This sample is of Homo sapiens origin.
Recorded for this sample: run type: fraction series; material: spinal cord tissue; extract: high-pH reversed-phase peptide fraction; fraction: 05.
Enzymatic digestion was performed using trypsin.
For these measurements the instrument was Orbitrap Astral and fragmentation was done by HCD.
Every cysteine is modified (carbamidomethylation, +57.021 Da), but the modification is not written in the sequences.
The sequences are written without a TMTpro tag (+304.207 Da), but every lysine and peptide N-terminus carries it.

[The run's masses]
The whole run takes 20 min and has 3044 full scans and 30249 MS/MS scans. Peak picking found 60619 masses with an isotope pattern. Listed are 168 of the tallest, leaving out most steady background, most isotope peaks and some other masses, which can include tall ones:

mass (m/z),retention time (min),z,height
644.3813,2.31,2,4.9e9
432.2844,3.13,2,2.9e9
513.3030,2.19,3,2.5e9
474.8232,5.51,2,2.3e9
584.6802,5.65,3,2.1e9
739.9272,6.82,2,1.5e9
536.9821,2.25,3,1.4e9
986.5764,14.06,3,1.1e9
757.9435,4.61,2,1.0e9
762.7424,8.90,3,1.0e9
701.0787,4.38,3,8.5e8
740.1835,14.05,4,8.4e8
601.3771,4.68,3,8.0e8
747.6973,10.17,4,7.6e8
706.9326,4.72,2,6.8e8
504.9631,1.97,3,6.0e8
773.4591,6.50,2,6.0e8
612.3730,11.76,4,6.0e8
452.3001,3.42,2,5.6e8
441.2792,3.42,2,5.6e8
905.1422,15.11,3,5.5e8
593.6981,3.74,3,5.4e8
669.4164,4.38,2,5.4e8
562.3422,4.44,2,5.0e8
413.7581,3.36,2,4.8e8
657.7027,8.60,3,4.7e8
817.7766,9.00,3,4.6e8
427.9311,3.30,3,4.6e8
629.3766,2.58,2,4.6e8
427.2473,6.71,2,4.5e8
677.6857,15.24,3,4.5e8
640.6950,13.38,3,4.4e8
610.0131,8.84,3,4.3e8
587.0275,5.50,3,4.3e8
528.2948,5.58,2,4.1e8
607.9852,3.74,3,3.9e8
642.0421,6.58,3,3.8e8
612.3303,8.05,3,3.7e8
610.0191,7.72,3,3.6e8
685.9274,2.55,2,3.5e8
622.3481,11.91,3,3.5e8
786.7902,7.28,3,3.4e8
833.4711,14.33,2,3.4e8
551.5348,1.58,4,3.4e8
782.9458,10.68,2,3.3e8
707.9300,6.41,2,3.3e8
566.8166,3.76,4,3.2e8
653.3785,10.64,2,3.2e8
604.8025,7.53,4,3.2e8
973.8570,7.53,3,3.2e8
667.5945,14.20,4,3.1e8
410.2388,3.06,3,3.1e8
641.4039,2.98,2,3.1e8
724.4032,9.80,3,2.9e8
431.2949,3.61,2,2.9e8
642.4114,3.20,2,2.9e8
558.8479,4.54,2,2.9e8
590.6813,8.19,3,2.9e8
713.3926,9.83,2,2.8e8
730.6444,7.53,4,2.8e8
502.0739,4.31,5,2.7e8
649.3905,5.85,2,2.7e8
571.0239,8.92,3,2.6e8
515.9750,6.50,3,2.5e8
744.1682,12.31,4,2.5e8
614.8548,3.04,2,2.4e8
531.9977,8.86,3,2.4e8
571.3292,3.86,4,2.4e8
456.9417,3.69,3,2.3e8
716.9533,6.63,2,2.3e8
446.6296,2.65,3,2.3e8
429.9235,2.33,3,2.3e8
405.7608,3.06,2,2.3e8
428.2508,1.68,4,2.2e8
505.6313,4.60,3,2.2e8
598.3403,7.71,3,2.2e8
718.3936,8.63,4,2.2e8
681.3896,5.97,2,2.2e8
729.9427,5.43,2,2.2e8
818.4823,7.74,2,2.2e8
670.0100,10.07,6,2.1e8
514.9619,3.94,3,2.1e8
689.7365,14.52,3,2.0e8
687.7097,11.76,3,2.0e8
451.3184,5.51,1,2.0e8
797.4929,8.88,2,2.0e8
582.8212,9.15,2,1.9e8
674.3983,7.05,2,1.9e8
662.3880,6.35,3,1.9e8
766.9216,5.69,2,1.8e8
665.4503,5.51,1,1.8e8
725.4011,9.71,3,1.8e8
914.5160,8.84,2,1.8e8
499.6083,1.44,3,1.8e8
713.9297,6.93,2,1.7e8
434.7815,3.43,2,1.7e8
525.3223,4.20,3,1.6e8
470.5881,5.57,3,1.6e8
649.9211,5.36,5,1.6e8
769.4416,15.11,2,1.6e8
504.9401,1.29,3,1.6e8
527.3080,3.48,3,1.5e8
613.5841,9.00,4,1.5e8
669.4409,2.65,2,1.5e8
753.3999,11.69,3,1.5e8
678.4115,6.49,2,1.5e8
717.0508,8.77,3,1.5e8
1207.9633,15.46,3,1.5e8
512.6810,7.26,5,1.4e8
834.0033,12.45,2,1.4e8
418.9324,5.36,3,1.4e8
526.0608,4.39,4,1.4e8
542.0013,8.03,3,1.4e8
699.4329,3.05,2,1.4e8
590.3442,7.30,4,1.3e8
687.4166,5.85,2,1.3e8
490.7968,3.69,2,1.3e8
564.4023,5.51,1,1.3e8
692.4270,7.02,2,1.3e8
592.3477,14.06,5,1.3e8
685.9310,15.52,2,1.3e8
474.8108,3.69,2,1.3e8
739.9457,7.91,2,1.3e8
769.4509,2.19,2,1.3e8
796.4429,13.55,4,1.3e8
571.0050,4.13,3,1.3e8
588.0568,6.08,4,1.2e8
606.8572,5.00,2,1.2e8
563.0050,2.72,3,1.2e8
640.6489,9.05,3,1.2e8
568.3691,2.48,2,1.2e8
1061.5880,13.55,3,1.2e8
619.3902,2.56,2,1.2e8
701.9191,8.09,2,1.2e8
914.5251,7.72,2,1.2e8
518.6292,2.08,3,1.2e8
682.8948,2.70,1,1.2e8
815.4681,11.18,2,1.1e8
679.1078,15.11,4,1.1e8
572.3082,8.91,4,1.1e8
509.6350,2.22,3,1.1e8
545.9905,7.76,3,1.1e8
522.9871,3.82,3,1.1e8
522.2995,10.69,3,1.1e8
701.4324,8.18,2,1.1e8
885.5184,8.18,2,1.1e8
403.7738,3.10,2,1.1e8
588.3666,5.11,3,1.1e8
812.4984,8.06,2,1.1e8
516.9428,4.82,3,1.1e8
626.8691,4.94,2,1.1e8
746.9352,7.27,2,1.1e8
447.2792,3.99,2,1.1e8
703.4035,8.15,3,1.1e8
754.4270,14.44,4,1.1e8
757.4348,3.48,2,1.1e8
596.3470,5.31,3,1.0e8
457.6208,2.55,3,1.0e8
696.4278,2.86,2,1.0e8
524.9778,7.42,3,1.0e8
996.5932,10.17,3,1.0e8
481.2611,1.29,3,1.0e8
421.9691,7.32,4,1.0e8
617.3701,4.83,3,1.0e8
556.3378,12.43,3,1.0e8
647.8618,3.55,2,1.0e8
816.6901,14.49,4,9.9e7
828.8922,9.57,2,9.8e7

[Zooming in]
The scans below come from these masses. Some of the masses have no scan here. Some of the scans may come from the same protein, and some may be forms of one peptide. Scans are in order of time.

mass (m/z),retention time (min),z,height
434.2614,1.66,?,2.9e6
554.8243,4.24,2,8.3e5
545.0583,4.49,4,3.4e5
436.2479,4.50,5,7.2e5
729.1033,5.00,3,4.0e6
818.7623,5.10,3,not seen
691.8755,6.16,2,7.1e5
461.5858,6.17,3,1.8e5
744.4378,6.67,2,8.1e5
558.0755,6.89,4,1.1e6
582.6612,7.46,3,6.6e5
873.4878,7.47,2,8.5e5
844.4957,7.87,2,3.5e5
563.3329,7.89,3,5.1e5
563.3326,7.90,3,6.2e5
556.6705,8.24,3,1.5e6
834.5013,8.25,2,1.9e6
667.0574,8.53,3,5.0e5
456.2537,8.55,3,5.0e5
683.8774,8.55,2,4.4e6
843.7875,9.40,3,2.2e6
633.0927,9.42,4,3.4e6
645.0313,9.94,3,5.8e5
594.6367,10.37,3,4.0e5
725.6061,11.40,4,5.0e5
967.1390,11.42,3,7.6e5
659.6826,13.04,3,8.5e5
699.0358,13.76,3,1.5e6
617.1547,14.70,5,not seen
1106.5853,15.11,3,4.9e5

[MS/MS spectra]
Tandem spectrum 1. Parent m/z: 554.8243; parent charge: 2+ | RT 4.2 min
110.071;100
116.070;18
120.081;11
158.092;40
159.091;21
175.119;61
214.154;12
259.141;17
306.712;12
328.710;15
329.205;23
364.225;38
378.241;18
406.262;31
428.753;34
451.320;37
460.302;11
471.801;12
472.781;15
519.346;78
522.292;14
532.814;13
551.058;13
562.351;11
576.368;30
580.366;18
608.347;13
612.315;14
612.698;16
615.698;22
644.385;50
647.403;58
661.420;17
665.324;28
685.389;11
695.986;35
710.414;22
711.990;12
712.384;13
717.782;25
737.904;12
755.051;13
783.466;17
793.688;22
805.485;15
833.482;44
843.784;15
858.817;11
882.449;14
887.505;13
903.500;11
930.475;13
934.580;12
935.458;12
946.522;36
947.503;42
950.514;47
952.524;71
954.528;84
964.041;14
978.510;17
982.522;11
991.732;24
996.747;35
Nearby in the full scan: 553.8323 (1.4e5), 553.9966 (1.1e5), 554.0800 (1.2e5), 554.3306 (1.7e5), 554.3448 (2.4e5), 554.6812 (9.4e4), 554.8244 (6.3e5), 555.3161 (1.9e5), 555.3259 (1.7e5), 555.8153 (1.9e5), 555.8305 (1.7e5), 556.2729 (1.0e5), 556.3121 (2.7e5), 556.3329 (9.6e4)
Assignments: 175.12 is y1 +R; 406.26 is b1 +T; 519.35 is b2 +L; 576.37 is b3 +G; 647.40 is b4 +A; 833.48 is b5 +W; 158.09 is y1-NH3; 259.14 is y2-NH3; 805.49 is a5; 159.09 is W immonium
Best candidate: TLGAWTR 98%

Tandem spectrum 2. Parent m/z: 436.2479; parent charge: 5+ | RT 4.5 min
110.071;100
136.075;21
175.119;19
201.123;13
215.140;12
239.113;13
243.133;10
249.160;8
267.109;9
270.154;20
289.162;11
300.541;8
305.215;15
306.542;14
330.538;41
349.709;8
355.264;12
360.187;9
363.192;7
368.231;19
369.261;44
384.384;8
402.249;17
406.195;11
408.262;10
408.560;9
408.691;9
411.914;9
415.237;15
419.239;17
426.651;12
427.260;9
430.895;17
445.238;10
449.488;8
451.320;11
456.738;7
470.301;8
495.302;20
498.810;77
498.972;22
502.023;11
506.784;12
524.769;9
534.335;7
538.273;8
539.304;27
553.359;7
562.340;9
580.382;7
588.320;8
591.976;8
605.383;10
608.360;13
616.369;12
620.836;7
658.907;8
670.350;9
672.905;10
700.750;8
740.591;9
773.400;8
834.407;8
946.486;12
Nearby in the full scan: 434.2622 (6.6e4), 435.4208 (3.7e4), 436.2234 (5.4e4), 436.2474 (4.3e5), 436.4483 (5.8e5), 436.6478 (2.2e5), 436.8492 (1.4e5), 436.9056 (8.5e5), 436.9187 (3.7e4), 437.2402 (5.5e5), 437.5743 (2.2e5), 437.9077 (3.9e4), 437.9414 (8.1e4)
Assignments: 175.12 is y1 +R; 289.16 is y2 +N; 402.25 is y3 +L; 539.30 is y4 +H; 270.15 is y4++; 670.35 is y5 +M; 946.49 is y7 +LY; 538.27 is y8++ +E; 369.26 is b1++ +K; 495.30 is b3++ +HD; 330.54 is b3+++; 368.23 is b4+++ +I; 616.37 is b5++ +E; 672.91 is b6++ +L; 408.69 is y6-NH3++; 215.14 is int(IE-CO); 243.13 is int(IE); 406.20 is int(ELY); 110.07 is H immonium; 136.08 is Y immonium; 305.22 is whole tag
Best candidate: KHDIELYMHLNR 99%

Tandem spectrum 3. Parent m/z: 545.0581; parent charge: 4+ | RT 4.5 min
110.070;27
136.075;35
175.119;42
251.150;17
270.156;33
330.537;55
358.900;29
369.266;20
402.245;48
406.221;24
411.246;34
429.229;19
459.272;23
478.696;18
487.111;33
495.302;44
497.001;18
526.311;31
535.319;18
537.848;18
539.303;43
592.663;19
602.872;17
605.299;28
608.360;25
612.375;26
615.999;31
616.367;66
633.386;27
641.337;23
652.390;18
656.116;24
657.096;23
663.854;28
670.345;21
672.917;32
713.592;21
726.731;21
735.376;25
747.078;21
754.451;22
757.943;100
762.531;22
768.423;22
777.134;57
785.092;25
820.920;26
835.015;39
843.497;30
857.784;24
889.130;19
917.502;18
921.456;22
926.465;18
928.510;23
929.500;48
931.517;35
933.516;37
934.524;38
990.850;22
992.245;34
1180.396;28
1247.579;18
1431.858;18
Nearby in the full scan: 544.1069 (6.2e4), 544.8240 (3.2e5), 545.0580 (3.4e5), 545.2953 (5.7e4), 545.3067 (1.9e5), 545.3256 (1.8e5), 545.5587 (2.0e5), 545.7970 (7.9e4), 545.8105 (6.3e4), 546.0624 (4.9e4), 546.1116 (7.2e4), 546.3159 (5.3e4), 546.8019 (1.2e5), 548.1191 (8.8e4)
The same neutral mass as scan 2, at another charge and at about the same time. The peaks in common include that scan's b3+++, b5++, b6++, y1, y3, y4, y4++ and y5.
Assignments: 175.12 is y1 +R; 402.25 is y3 +LN; 539.30 is y4 +H; 270.16 is y4++; 670.35 is y5 +M; 369.27 is b1++ +K; 495.30 is b3++ +HD; 330.54 is b3+++; 616.37 is b5++ +IE; 411.25 is b5+++; 672.92 is b6++ +L; 592.66 is b9+++ +YMH; 110.07 is H immonium; 136.08 is Y immonium
Best candidate: KHDIELYMHLNR 99%

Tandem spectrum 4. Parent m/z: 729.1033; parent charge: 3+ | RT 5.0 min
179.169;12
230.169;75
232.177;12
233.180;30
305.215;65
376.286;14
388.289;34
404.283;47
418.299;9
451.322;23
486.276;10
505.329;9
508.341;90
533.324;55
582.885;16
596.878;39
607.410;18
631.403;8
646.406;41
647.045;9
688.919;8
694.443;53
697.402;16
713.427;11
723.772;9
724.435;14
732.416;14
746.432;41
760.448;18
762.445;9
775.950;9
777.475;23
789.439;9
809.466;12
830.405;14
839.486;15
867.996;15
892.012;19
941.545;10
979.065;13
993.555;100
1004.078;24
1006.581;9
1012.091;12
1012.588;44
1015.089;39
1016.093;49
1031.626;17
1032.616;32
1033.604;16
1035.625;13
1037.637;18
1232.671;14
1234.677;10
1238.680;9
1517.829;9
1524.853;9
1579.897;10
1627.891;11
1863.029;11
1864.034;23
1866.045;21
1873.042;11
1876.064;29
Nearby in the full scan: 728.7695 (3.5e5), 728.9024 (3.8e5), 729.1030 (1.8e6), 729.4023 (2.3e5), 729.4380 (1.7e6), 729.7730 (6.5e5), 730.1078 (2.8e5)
Assignments: 451.32 is y1 +K; 508.34 is y2 +G; 607.41 is y3 +V; 694.44 is y4 +S; 809.47 is y5 +D; 993.56 is y7 +PS; 713.43 is y8++ +K; 404.28 is b1 +V; 533.32 is b2 +E; 646.41 is b3 +L; 760.45 is b4 +N; 596.88 is b5++ +K; 688.92 is b7++ +PS; 746.43 is b8++ +D; 839.49 is b10++ +SV; 868.00 is b11++ +G; 376.29 is a1; 505.33 is a2; 732.42 is int(KPSD); 305.22 is whole tag
Best candidate: VELNKPSDSVGK 99%

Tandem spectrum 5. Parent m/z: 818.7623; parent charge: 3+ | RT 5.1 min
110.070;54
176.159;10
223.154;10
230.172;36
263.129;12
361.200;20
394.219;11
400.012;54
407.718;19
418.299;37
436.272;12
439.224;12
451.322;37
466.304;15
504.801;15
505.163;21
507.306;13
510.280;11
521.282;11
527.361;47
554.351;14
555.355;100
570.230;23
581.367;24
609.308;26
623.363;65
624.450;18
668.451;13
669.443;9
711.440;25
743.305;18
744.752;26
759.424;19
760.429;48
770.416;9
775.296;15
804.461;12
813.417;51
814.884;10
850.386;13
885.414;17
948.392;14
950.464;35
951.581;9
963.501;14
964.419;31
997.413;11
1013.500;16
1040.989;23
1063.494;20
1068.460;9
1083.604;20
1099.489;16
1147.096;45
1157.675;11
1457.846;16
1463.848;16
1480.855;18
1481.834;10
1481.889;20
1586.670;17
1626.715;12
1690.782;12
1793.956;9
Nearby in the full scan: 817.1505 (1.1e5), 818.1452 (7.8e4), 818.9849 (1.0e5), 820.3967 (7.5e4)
Assignments: 451.32 is y1 +K; 623.36 is y3 +GD; 760.43 is y4 +H; 609.31 is y8++; 950.46 is y14++; 418.30 is b1 +L; 555.36 is b2 +H; 668.45 is b3 +I; 951.58 is b5 +PW; 504.80 is b6++ +G; 885.41 is y13-NH3++; 527.36 is a2; 570.23 is int(PWGDN); 110.07 is H immonium
Best candidate: LHIPWGDNSNQQHGDK 99%

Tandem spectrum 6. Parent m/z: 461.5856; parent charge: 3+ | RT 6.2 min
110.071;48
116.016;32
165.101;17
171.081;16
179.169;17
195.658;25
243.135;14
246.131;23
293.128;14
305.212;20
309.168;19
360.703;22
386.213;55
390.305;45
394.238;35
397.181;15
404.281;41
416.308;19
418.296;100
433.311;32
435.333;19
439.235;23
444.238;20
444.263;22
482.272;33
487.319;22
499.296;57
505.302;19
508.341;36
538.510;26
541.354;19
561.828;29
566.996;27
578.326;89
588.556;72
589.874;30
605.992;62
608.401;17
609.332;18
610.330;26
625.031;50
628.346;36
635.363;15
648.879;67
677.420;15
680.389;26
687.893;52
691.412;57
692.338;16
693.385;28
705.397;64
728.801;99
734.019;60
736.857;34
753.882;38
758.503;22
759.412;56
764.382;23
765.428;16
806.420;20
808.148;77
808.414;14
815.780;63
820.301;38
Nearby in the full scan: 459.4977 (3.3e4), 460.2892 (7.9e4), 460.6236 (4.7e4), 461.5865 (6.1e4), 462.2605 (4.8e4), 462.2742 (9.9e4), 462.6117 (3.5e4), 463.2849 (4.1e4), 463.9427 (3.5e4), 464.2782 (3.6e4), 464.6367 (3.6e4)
Assignments: 692.34 is y5; 418.30 is b1 +I; 578.33 is b2 +C; 691.41 is b3 +L; 386.21 is y3-CH4SO; 499.30 is y4-CH4SO; 628.35 is y5-CH4SO; 390.31 is a1; 305.21 is whole tag
Best candidate: ICLEIM(+15.99)QR 85%

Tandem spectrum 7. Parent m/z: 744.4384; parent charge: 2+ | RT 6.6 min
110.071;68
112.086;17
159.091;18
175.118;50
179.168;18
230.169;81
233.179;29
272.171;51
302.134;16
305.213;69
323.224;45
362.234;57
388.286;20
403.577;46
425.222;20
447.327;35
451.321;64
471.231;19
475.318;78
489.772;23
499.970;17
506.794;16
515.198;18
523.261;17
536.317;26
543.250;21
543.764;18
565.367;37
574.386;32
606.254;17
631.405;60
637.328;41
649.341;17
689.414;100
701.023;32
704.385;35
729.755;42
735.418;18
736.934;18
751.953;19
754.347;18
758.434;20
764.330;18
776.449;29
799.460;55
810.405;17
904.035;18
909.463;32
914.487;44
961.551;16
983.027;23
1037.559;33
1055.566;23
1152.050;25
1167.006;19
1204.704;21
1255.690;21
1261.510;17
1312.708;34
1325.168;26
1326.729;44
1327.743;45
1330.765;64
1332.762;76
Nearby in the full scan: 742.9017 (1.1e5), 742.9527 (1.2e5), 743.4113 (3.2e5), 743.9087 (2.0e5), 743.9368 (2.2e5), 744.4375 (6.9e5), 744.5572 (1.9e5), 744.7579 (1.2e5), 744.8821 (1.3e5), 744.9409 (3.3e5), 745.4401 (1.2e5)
Assignments: 451.32 is y1 +K; 565.37 is y2 +N; 799.46 is y4 +SF; 914.49 is y5 +D; 362.23 is b1 +G; 475.32 is b2 +L; 574.39 is b3 +V; 689.41 is b4 +D; 776.45 is b5 +S; 1037.56 is b7 +FN; 758.43 is b5-H2O; 447.33 is a2; 302.13 is int(VDS); 305.21 is whole tag
Best candidate: GLVDSFNK 99%

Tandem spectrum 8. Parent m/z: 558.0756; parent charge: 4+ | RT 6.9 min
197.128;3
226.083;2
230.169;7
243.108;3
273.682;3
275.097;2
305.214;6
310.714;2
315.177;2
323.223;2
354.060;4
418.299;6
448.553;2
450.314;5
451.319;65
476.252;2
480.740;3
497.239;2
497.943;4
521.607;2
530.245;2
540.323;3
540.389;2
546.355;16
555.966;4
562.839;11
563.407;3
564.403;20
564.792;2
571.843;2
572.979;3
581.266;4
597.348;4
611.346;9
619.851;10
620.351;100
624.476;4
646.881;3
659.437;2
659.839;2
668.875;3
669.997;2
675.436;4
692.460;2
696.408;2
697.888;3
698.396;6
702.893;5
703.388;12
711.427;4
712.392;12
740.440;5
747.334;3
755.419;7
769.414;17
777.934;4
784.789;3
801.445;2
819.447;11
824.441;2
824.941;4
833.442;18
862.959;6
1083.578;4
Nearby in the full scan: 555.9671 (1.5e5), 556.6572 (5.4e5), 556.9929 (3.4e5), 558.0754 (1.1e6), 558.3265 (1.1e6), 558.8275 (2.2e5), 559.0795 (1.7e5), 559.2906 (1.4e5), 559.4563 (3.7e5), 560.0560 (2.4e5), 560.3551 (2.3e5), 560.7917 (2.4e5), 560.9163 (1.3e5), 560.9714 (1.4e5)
Assignments: 451.32 is y1 +K; 564.40 is y2 +I; 692.46 is y3 +Q; 418.30 is b1 +I; 546.36 is b2 +Q; 659.44 is b3 +I; 562.84 is b7++; 620.35 is b8++ +D; 668.88 is b9++ +P; 712.39 is b10++ +S; 769.41 is b11++ +N; 833.44 is b12++ +Q; 675.44 is y3-NH3; 611.35 is b8-H2O++; 703.39 is b10-H2O++; 824.44 is b12-H2O++; 243.11 is int(NQ); 581.27 is int(PRPDD); 305.21 is whole tag; 824.94 is b12-H2O++ isotope
Best candidate: IQIPRPDDPSNQIK 99%

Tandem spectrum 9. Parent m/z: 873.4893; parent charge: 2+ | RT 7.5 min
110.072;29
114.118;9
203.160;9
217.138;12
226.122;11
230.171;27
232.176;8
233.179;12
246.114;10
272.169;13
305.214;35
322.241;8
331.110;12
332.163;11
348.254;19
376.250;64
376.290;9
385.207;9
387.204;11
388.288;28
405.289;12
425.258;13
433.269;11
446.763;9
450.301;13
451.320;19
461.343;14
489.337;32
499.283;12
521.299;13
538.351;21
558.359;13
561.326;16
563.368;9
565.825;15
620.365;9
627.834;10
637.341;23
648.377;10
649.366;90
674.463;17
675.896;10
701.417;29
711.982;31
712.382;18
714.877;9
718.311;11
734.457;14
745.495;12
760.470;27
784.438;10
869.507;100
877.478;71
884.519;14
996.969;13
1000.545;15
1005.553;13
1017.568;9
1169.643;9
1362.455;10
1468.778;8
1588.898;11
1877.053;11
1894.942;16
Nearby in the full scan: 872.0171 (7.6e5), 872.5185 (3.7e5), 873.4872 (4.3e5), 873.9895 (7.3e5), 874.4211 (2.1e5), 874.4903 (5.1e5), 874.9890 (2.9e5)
Assignments: 451.32 is y1 +K; 538.35 is y2 +S; 701.42 is y3 +Y; 869.51 is y5 +PA; 376.25 is b1 +A; 489.34 is b2 +I; 649.37 is b3 +C; 877.48 is b5 +ID; 348.25 is a1; 461.34 is a2; 332.16 is int(PAY); 387.20 is int(ICI); 305.21 is whole tag
Best candidate: AICIDPAYSK 99%

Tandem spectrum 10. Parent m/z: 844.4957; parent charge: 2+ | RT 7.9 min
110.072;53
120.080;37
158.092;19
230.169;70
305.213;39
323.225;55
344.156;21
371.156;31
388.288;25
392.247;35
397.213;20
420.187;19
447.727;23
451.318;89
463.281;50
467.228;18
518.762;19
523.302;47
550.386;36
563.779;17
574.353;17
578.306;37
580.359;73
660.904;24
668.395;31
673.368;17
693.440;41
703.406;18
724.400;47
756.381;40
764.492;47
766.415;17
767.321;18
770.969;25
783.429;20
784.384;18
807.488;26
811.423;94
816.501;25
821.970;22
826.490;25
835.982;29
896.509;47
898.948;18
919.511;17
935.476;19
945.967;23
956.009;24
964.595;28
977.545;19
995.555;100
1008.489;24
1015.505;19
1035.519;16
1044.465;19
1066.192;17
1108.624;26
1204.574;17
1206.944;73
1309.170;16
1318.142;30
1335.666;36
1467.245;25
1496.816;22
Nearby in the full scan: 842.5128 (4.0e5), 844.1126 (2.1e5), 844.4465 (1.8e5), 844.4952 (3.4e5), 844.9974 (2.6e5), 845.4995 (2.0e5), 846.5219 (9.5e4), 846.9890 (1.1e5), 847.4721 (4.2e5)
Assignments: 451.32 is y1 +K; 580.36 is y2 +E; 693.44 is y3 +I; 764.49 is y4 +A; 964.60 is y6 +SI; 392.25 is b1 +S; 463.28 is b2 +A; 724.40 is b4 +FN; 811.42 is b5 +S; 995.56 is b7 +IA; 1108.62 is b8 +I; 977.55 is b7-H2O; 783.43 is a5; 835.98 is parent-NH3++; 420.19 is int(AFNS); 120.08 is F immonium; 305.21 is whole tag
Best candidate: SAFNSIAIEK 99%

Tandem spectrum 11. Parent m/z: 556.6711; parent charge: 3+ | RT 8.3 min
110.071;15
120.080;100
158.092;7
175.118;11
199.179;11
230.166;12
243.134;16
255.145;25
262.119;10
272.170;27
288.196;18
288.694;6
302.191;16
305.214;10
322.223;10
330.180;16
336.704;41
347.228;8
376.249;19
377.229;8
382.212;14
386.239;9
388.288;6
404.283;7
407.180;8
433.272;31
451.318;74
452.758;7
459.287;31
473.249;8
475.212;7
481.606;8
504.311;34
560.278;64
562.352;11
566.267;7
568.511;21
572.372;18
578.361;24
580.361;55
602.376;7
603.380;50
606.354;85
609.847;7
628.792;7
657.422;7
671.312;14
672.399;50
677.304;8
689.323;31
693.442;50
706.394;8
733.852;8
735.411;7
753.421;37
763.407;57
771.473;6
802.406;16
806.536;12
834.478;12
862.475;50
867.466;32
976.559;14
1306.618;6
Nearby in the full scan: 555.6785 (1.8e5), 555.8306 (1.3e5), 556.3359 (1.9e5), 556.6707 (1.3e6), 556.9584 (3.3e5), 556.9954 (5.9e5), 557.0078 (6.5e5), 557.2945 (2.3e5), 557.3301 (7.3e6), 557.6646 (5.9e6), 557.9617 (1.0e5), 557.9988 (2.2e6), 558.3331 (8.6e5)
Assignments: 451.32 is y1 +K; 580.36 is y2 +E; 693.44 is y3 +I; 347.23 is y3++; 806.54 is y4 +L; 433.27 is b1 +Q; 504.31 is b2 +A; 603.38 is b3 +V; 763.41 is b4 +C; 862.48 is b5 +V; 562.35 is y2-H2O; 609.85 is y8-NH3++; 735.41 is a4; 834.48 is a5; 305.21 is whole tag
Best candidate: QAVCVLIEK 99%

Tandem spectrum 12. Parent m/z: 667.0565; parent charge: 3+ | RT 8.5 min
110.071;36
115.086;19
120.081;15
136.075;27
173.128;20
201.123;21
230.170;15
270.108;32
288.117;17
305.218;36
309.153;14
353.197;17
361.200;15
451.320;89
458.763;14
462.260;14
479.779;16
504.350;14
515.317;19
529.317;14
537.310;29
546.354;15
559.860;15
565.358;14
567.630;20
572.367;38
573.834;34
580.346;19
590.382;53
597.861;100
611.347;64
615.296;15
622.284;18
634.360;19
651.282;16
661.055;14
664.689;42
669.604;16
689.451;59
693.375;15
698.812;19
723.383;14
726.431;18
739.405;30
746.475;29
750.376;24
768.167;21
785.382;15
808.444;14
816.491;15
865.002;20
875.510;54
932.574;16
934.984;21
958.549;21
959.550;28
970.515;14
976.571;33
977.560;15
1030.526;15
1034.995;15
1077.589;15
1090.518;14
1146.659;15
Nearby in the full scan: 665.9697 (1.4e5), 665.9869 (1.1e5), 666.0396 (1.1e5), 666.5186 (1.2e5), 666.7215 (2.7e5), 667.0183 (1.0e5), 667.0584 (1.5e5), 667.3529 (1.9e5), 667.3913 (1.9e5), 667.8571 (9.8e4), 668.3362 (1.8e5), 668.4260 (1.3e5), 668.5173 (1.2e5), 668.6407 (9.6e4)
Assignments: 451.32 is y1 +K; 611.35 is y2 +C; 739.41 is y3 +Q; 462.26 is y5++ +AL; 590.38 is b3 +VVS; 689.45 is b4 +V; 746.48 is b5 +G; 875.51 is b6 +E; 976.57 is b7 +T; 1146.66 is b9 +VA; 572.37 is b3-H2O; 958.55 is b7-H2O; 661.06 is parent-NH3+++; 270.11 is int(GET-H2O); 288.12 is int(GET); 959.55 is b7-H2O isotope
Best candidate: VVSVGETVALQCK via the M+1 peak 99%

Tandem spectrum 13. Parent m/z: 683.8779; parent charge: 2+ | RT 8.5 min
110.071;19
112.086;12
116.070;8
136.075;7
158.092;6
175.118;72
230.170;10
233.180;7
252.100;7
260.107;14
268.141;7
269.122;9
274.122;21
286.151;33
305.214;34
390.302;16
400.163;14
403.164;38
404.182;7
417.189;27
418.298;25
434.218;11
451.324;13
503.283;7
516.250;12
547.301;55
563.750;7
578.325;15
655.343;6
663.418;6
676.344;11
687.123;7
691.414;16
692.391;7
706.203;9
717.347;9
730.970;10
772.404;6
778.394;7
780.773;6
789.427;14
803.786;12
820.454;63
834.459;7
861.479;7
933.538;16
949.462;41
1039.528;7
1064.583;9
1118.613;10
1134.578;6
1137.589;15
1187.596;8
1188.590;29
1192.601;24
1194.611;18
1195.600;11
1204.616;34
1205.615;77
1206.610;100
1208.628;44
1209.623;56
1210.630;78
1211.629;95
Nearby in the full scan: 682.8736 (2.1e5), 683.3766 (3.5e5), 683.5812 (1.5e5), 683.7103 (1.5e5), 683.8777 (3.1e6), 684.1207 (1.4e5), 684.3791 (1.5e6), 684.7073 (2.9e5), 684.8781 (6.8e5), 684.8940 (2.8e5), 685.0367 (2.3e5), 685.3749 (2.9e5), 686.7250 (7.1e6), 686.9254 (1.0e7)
Compared with scan 6, this peptide measures about 15.99 Da lighter. Shared peaks include that scan's b1, b2 and b3. Shifted by that mass: scan 6's y5 to 676.34.
Assignments: 175.12 is y1 +R; 434.22 is y3 +MQ; 547.30 is y4 +I; 676.34 is y5 +E; 789.43 is y6 +L; 949.46 is y7 +C; 418.30 is b1 +I; 578.33 is b2 +C; 691.41 is b3 +L; 820.45 is b4 +E; 933.54 is b5 +I; 1064.58 is b6 +M; 158.09 is y1-NH3; 286.15 is y2-NH3; 417.19 is y3-NH3; 772.40 is y6-NH3; 390.30 is a1; 663.42 is a3; 403.16 is int(CLE); 516.25 is int(CLEI); 112.09 is R-NH3 immonium; 305.21 is whole tag
Best candidate: ICLEIMQR 99%

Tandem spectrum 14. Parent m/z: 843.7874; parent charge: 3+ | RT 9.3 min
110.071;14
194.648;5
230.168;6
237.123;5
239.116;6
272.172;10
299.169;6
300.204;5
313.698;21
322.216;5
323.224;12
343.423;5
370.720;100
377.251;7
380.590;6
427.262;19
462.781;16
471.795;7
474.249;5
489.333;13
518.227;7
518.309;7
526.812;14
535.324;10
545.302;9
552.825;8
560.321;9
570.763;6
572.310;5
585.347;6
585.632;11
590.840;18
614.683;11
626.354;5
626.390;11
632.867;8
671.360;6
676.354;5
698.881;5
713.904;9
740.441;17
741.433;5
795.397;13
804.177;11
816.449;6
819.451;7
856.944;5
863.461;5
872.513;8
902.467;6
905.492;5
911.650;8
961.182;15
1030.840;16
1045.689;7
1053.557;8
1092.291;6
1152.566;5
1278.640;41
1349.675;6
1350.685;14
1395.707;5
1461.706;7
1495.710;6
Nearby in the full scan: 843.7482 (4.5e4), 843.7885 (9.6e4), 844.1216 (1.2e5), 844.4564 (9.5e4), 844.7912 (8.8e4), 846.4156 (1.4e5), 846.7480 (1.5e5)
Assignments: 272.17 is y2 +PR; 518.31 is y4 +VF; 905.49 is y8; 1278.64 is y11 +PEF; 1349.68 is y12 +A; 489.33 is b2 +AL; 626.39 is b3 +H; 313.70 is b3++; 740.44 is b4 +N; 370.72 is b4++; 427.26 is b5++ +L; 462.78 is b6++ +A; 526.81 is b7++ +Q; 590.84 is b8++ +Q; 626.35 is b9++ +A; 299.17 is int(NLA); 110.07 is H immonium
Best candidate: ALHNLAQQAPEFSATQVFPR 99%

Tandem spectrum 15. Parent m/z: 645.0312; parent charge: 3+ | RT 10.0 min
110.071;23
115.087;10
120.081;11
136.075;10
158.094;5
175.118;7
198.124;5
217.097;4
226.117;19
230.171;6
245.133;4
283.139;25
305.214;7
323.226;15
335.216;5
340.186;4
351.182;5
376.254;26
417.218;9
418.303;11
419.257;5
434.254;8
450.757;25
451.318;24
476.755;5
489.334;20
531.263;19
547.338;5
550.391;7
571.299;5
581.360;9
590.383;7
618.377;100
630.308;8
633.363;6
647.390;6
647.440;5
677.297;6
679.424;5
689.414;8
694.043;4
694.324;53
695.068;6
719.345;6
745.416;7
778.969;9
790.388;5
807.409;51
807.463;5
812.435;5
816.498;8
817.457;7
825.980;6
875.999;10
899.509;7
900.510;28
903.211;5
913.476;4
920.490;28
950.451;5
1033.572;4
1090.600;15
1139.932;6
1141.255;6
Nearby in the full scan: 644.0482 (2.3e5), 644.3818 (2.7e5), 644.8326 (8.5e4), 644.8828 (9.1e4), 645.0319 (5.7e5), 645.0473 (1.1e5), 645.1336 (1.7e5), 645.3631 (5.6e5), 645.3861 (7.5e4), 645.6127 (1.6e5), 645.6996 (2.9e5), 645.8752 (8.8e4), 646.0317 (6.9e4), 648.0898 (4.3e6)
Assignments: 175.12 is y1 +R; 417.22 is y4 +GNA; 531.26 is y5 +N; 694.32 is y6 +Y; 807.41 is y7 +L; 920.49 is y8 +L; 1033.57 is y9 +L; 1090.60 is y10 +G; 376.25 is b1 +A; 489.33 is b2 +L; 618.38 is b3 +E; 900.51 is b6 +PQG; 158.09 is y1-NH3; 677.30 is y6-NH3; 790.39 is y7-NH3; 590.38 is a3; 198.12 is int(PQ-CO); 226.12 is int(PQ); 283.14 is int(PQG); 340.19 is int(LEP); 136.08 is Y immonium; 305.21 is whole tag
Best candidate: ALEPQGLLLYNGNAR 99%

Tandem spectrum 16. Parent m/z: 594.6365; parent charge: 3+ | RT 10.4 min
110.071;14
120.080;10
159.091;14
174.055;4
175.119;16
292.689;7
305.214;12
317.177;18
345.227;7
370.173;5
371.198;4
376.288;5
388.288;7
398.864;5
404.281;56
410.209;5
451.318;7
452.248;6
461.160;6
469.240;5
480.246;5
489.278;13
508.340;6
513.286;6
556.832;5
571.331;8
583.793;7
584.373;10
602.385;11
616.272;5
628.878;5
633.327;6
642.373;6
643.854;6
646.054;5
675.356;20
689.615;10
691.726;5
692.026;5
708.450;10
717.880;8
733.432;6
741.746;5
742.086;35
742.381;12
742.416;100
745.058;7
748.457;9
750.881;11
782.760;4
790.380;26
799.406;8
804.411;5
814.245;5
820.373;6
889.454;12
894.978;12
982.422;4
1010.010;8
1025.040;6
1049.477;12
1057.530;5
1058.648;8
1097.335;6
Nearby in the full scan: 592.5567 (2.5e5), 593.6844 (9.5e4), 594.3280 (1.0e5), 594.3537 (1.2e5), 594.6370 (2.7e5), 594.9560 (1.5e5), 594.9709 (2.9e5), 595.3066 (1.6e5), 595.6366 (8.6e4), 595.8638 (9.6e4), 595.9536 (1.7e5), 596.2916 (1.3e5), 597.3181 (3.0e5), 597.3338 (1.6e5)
Assignments: 175.12 is y1 +R; 489.28 is y4 +SNI; 675.36 is y5 +W; 790.38 is y6 +D; 889.45 is y7 +V; 1049.48 is y8 +C; 404.28 is b1 +V; 602.39 is b3 +PT; 733.43 is b4 +M; 584.37 is b3-H2O; 376.29 is a1; 159.09 is W immonium; 305.21 is whole tag
Best candidate: VPTMCVDWSNIR 99%

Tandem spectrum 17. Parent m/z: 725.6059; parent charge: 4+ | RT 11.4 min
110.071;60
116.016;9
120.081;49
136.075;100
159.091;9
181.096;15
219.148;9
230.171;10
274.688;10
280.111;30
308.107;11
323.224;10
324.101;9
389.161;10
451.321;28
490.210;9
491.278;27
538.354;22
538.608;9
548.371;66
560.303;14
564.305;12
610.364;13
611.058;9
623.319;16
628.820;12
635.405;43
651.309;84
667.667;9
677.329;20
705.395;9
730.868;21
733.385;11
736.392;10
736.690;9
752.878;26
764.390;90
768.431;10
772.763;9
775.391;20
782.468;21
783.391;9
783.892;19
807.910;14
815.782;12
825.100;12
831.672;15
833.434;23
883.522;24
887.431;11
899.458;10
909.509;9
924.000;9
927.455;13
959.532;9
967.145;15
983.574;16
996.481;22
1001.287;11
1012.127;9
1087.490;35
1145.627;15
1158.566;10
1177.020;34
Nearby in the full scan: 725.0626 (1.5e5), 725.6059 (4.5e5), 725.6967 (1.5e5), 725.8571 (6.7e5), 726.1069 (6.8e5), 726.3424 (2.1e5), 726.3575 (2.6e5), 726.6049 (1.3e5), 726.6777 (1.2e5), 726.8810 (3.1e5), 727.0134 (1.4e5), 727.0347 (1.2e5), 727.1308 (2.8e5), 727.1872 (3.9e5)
Assignments: 451.32 is y1 +K; 548.37 is y2 +P; 274.69 is y2++; 635.41 is y3 +S; 782.47 is y4 +F; 883.52 is y5 +T; 733.39 is y10++; 783.89 is y11++ +T; 833.43 is y12++ +V; 491.28 is b2 +GE; 651.31 is b3 +C; 764.39 is b4 +L; 927.46 is b5 +Y; 1087.49 is b6 +C; 775.39 is y11-NH3++; 623.32 is a3; 736.39 is a4; 899.46 is a5; 967.15 is parent+++; 280.11 is int(CF-CO); 308.11 is int(CF); 324.10 is int(YC); 110.07 is H immonium; 120.08 is F immonium; 136.08 is Y immonium
Best candidate: GECLYCFVTLCDGHTFSPK 99%

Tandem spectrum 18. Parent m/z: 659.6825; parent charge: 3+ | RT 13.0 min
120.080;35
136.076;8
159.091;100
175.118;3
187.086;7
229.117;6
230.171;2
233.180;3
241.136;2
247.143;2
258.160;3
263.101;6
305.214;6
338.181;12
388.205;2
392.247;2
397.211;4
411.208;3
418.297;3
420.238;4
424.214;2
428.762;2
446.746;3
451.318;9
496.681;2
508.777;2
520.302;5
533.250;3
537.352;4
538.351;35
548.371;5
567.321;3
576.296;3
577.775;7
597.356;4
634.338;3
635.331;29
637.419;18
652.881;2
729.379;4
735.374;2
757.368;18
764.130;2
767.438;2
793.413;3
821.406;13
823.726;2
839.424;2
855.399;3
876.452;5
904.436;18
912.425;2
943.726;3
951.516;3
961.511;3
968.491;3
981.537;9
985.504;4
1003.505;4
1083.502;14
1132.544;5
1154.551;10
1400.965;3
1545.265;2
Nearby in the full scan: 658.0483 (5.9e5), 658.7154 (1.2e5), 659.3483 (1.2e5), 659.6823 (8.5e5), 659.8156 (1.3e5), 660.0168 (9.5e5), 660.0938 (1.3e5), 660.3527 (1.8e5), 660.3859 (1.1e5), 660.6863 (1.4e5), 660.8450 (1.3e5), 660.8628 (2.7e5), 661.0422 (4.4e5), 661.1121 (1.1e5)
Assignments: 451.32 is y1 +K; 538.35 is y2 +S; 637.42 is y3 +V; 729.38 is y9++; 793.41 is y10++ +Q; 392.25 is b1 +S; 520.30 is b2 +Q; 635.33 is b3 +D; 821.41 is b4 +W; 968.49 is b5 +F; 1083.50 is b6 +D; 1154.55 is b7 +A; 263.10 is int(FD); 120.08 is F immonium; 159.09 is W immonium; 305.21 is whole tag
Best candidate: SQDWFDAWVSK 99%

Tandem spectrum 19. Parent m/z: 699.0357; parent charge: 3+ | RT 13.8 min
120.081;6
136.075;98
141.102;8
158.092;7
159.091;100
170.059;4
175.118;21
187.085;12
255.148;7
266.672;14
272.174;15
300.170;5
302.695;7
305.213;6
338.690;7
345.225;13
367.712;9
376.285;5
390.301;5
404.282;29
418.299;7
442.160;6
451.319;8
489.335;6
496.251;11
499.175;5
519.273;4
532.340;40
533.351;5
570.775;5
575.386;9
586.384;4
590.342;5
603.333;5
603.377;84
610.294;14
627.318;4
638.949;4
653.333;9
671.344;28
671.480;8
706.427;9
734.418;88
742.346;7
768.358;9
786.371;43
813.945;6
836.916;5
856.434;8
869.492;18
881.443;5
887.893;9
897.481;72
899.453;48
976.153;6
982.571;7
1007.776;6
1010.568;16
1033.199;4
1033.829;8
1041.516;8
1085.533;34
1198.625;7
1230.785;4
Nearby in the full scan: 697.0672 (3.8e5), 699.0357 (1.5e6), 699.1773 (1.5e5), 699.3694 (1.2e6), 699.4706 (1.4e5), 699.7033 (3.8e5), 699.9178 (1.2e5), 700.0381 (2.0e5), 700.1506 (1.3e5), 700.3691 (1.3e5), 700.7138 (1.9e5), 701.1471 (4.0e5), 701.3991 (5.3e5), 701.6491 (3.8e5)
Assignments: none made
Best candidate: no confident match

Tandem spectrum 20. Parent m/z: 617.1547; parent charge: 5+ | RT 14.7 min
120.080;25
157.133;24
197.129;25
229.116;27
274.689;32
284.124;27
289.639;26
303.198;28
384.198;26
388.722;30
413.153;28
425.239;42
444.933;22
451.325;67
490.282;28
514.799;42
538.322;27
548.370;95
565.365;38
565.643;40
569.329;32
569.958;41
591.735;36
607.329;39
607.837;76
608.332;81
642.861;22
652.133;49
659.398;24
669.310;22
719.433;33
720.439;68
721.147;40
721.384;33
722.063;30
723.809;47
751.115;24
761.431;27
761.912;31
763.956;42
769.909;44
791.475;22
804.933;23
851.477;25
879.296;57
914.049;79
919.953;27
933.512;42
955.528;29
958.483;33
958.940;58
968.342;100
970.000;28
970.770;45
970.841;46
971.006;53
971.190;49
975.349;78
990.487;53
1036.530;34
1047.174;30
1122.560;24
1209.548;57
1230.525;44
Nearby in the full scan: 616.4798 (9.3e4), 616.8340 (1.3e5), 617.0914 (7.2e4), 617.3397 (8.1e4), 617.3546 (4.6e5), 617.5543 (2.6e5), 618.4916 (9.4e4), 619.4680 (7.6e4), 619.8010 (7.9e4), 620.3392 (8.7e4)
Assignments: 548.37 is y2 +PK; 274.69 is y2++; 565.37 is b2 +LF; 607.33 is b8++; 721.38 is b10++ +VE; 769.91 is b11++ +P; 763.96 is y11-NH3++; 120.08 is F immonium
Best candidate: LFPHEVADVEPVLDLVTIQNPK 90%

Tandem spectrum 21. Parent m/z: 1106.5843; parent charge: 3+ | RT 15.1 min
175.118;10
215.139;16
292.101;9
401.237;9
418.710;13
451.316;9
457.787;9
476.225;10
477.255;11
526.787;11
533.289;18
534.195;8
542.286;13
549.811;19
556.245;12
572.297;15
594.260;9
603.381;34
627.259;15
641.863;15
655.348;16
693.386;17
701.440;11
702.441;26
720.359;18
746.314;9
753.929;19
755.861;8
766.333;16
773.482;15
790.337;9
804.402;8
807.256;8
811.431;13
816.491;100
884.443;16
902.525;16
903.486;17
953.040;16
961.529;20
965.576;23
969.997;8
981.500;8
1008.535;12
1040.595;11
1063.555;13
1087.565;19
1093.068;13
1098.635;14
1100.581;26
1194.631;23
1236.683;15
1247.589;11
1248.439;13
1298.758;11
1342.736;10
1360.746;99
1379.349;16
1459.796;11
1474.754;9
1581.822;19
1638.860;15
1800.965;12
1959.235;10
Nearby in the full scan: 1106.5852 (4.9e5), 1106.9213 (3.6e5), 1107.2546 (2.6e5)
Assignments: 175.12 is y1 +R; 773.48 is y7; 902.53 is y8 +E; 1360.75 is y12; 1459.80 is y13 +V; 603.38 is b3 +NLA; 702.44 is b4 +V; 816.49 is b5 +N; 1098.64 is b8 +PQG; 1342.74 is y12-H2O; 1100.58 is parent-H2O+++
Best candidate: NLAVNPQGGNTGMVGGSVPVFDEIILSTAR 90%

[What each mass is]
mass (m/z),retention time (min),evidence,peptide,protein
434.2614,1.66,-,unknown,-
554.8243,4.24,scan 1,TLGAWTR,AGRN
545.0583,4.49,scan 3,KHDIELYMHLNR,TBC1D5
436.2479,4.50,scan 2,KHDIELYMHLNR,TBC1D5
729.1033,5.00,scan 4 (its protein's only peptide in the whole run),VELNKPSDSVGK,EGLN1 (rests on one peptide)
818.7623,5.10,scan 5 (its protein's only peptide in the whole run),LHIPWGDNSNQQHGDK,GNA13 (rests on one peptide)
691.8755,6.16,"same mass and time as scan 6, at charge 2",ICLEIM(+15.99)QR,HDLBP
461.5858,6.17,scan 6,ICLEIM(+15.99)QR,HDLBP
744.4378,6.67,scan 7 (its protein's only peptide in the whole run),GLVDSFNK,CRELD1 (rests on one peptide)
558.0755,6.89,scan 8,IQIPRPDDPSNQIK,HDLBP
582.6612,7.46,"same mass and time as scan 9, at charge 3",AICIDPAYSK,SGTA
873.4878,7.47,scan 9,AICIDPAYSK,SGTA
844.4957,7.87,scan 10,SAFNSIAIEK,OSBPL6
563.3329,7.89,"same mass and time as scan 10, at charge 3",SAFNSIAIEK,OSBPL6
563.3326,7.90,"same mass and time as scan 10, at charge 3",SAFNSIAIEK,OSBPL6
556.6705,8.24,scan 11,QAVCVLIEK,TBCD
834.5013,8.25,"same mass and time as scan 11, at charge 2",QAVCVLIEK,TBCD
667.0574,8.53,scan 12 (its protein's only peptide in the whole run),VVSVGETVALQCK via the M+1 peak,LRIG1 (rests on one peptide)
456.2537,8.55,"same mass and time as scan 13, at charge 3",ICLEIMQR,HDLBP
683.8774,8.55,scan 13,ICLEIMQR,HDLBP
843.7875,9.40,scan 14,ALHNLAQQAPEFSATQVFPR,TBCD
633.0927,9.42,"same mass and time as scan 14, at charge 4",ALHNLAQQAPEFSATQVFPR,TBCD
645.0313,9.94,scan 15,ALEPQGLLLYNGNAR,AGRN
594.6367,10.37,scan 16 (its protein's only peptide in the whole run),VPTMCVDWSNIR,RAF1 (rests on one peptide)
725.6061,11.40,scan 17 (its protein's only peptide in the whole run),GECLYCFVTLCDGHTFSPK,ACSS2 (rests on one peptide)
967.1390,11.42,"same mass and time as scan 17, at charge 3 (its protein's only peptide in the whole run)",GECLYCFVTLCDGHTFSPK,ACSS2 (rests on one peptide)
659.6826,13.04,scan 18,SQDWFDAWVSK,OSBPL6
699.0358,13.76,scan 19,unknown,-
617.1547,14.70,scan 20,LFPHEVADVEPVLDLVTIQNPK,TBCD
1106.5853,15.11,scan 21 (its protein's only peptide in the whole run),NLAVNPQGGNTGMVGGSVPVFDEIILSTAR,D2HGDH (rests on one peptide)

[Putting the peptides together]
- Scans 1 and 15: 2 peptides of Agrin (AGRN, O00468). These scans cover residues 1402-1416 and 1720-1726 of its 2068 residues.
- Scans 6, 8 and 13: 2 peptides of Vigilin (HDLBP, Q00341). These scans cover residues 103-110 and 184-197 of its 1268 residues.
- Scans 10 and 18: 2 peptides of Oxysterol-binding protein-related protein 6 (OSBPL6, Q9BZF3). These scans cover residues 165-175 and 391-400 of its 934 residues.
- Scans 11, 14 and 20: 3 peptides of Tubulin-specific chaperone D (TBCD, Q9BTW9). These scans cover residues 121-142, 586-605 and 678-686 of its 1192 residues.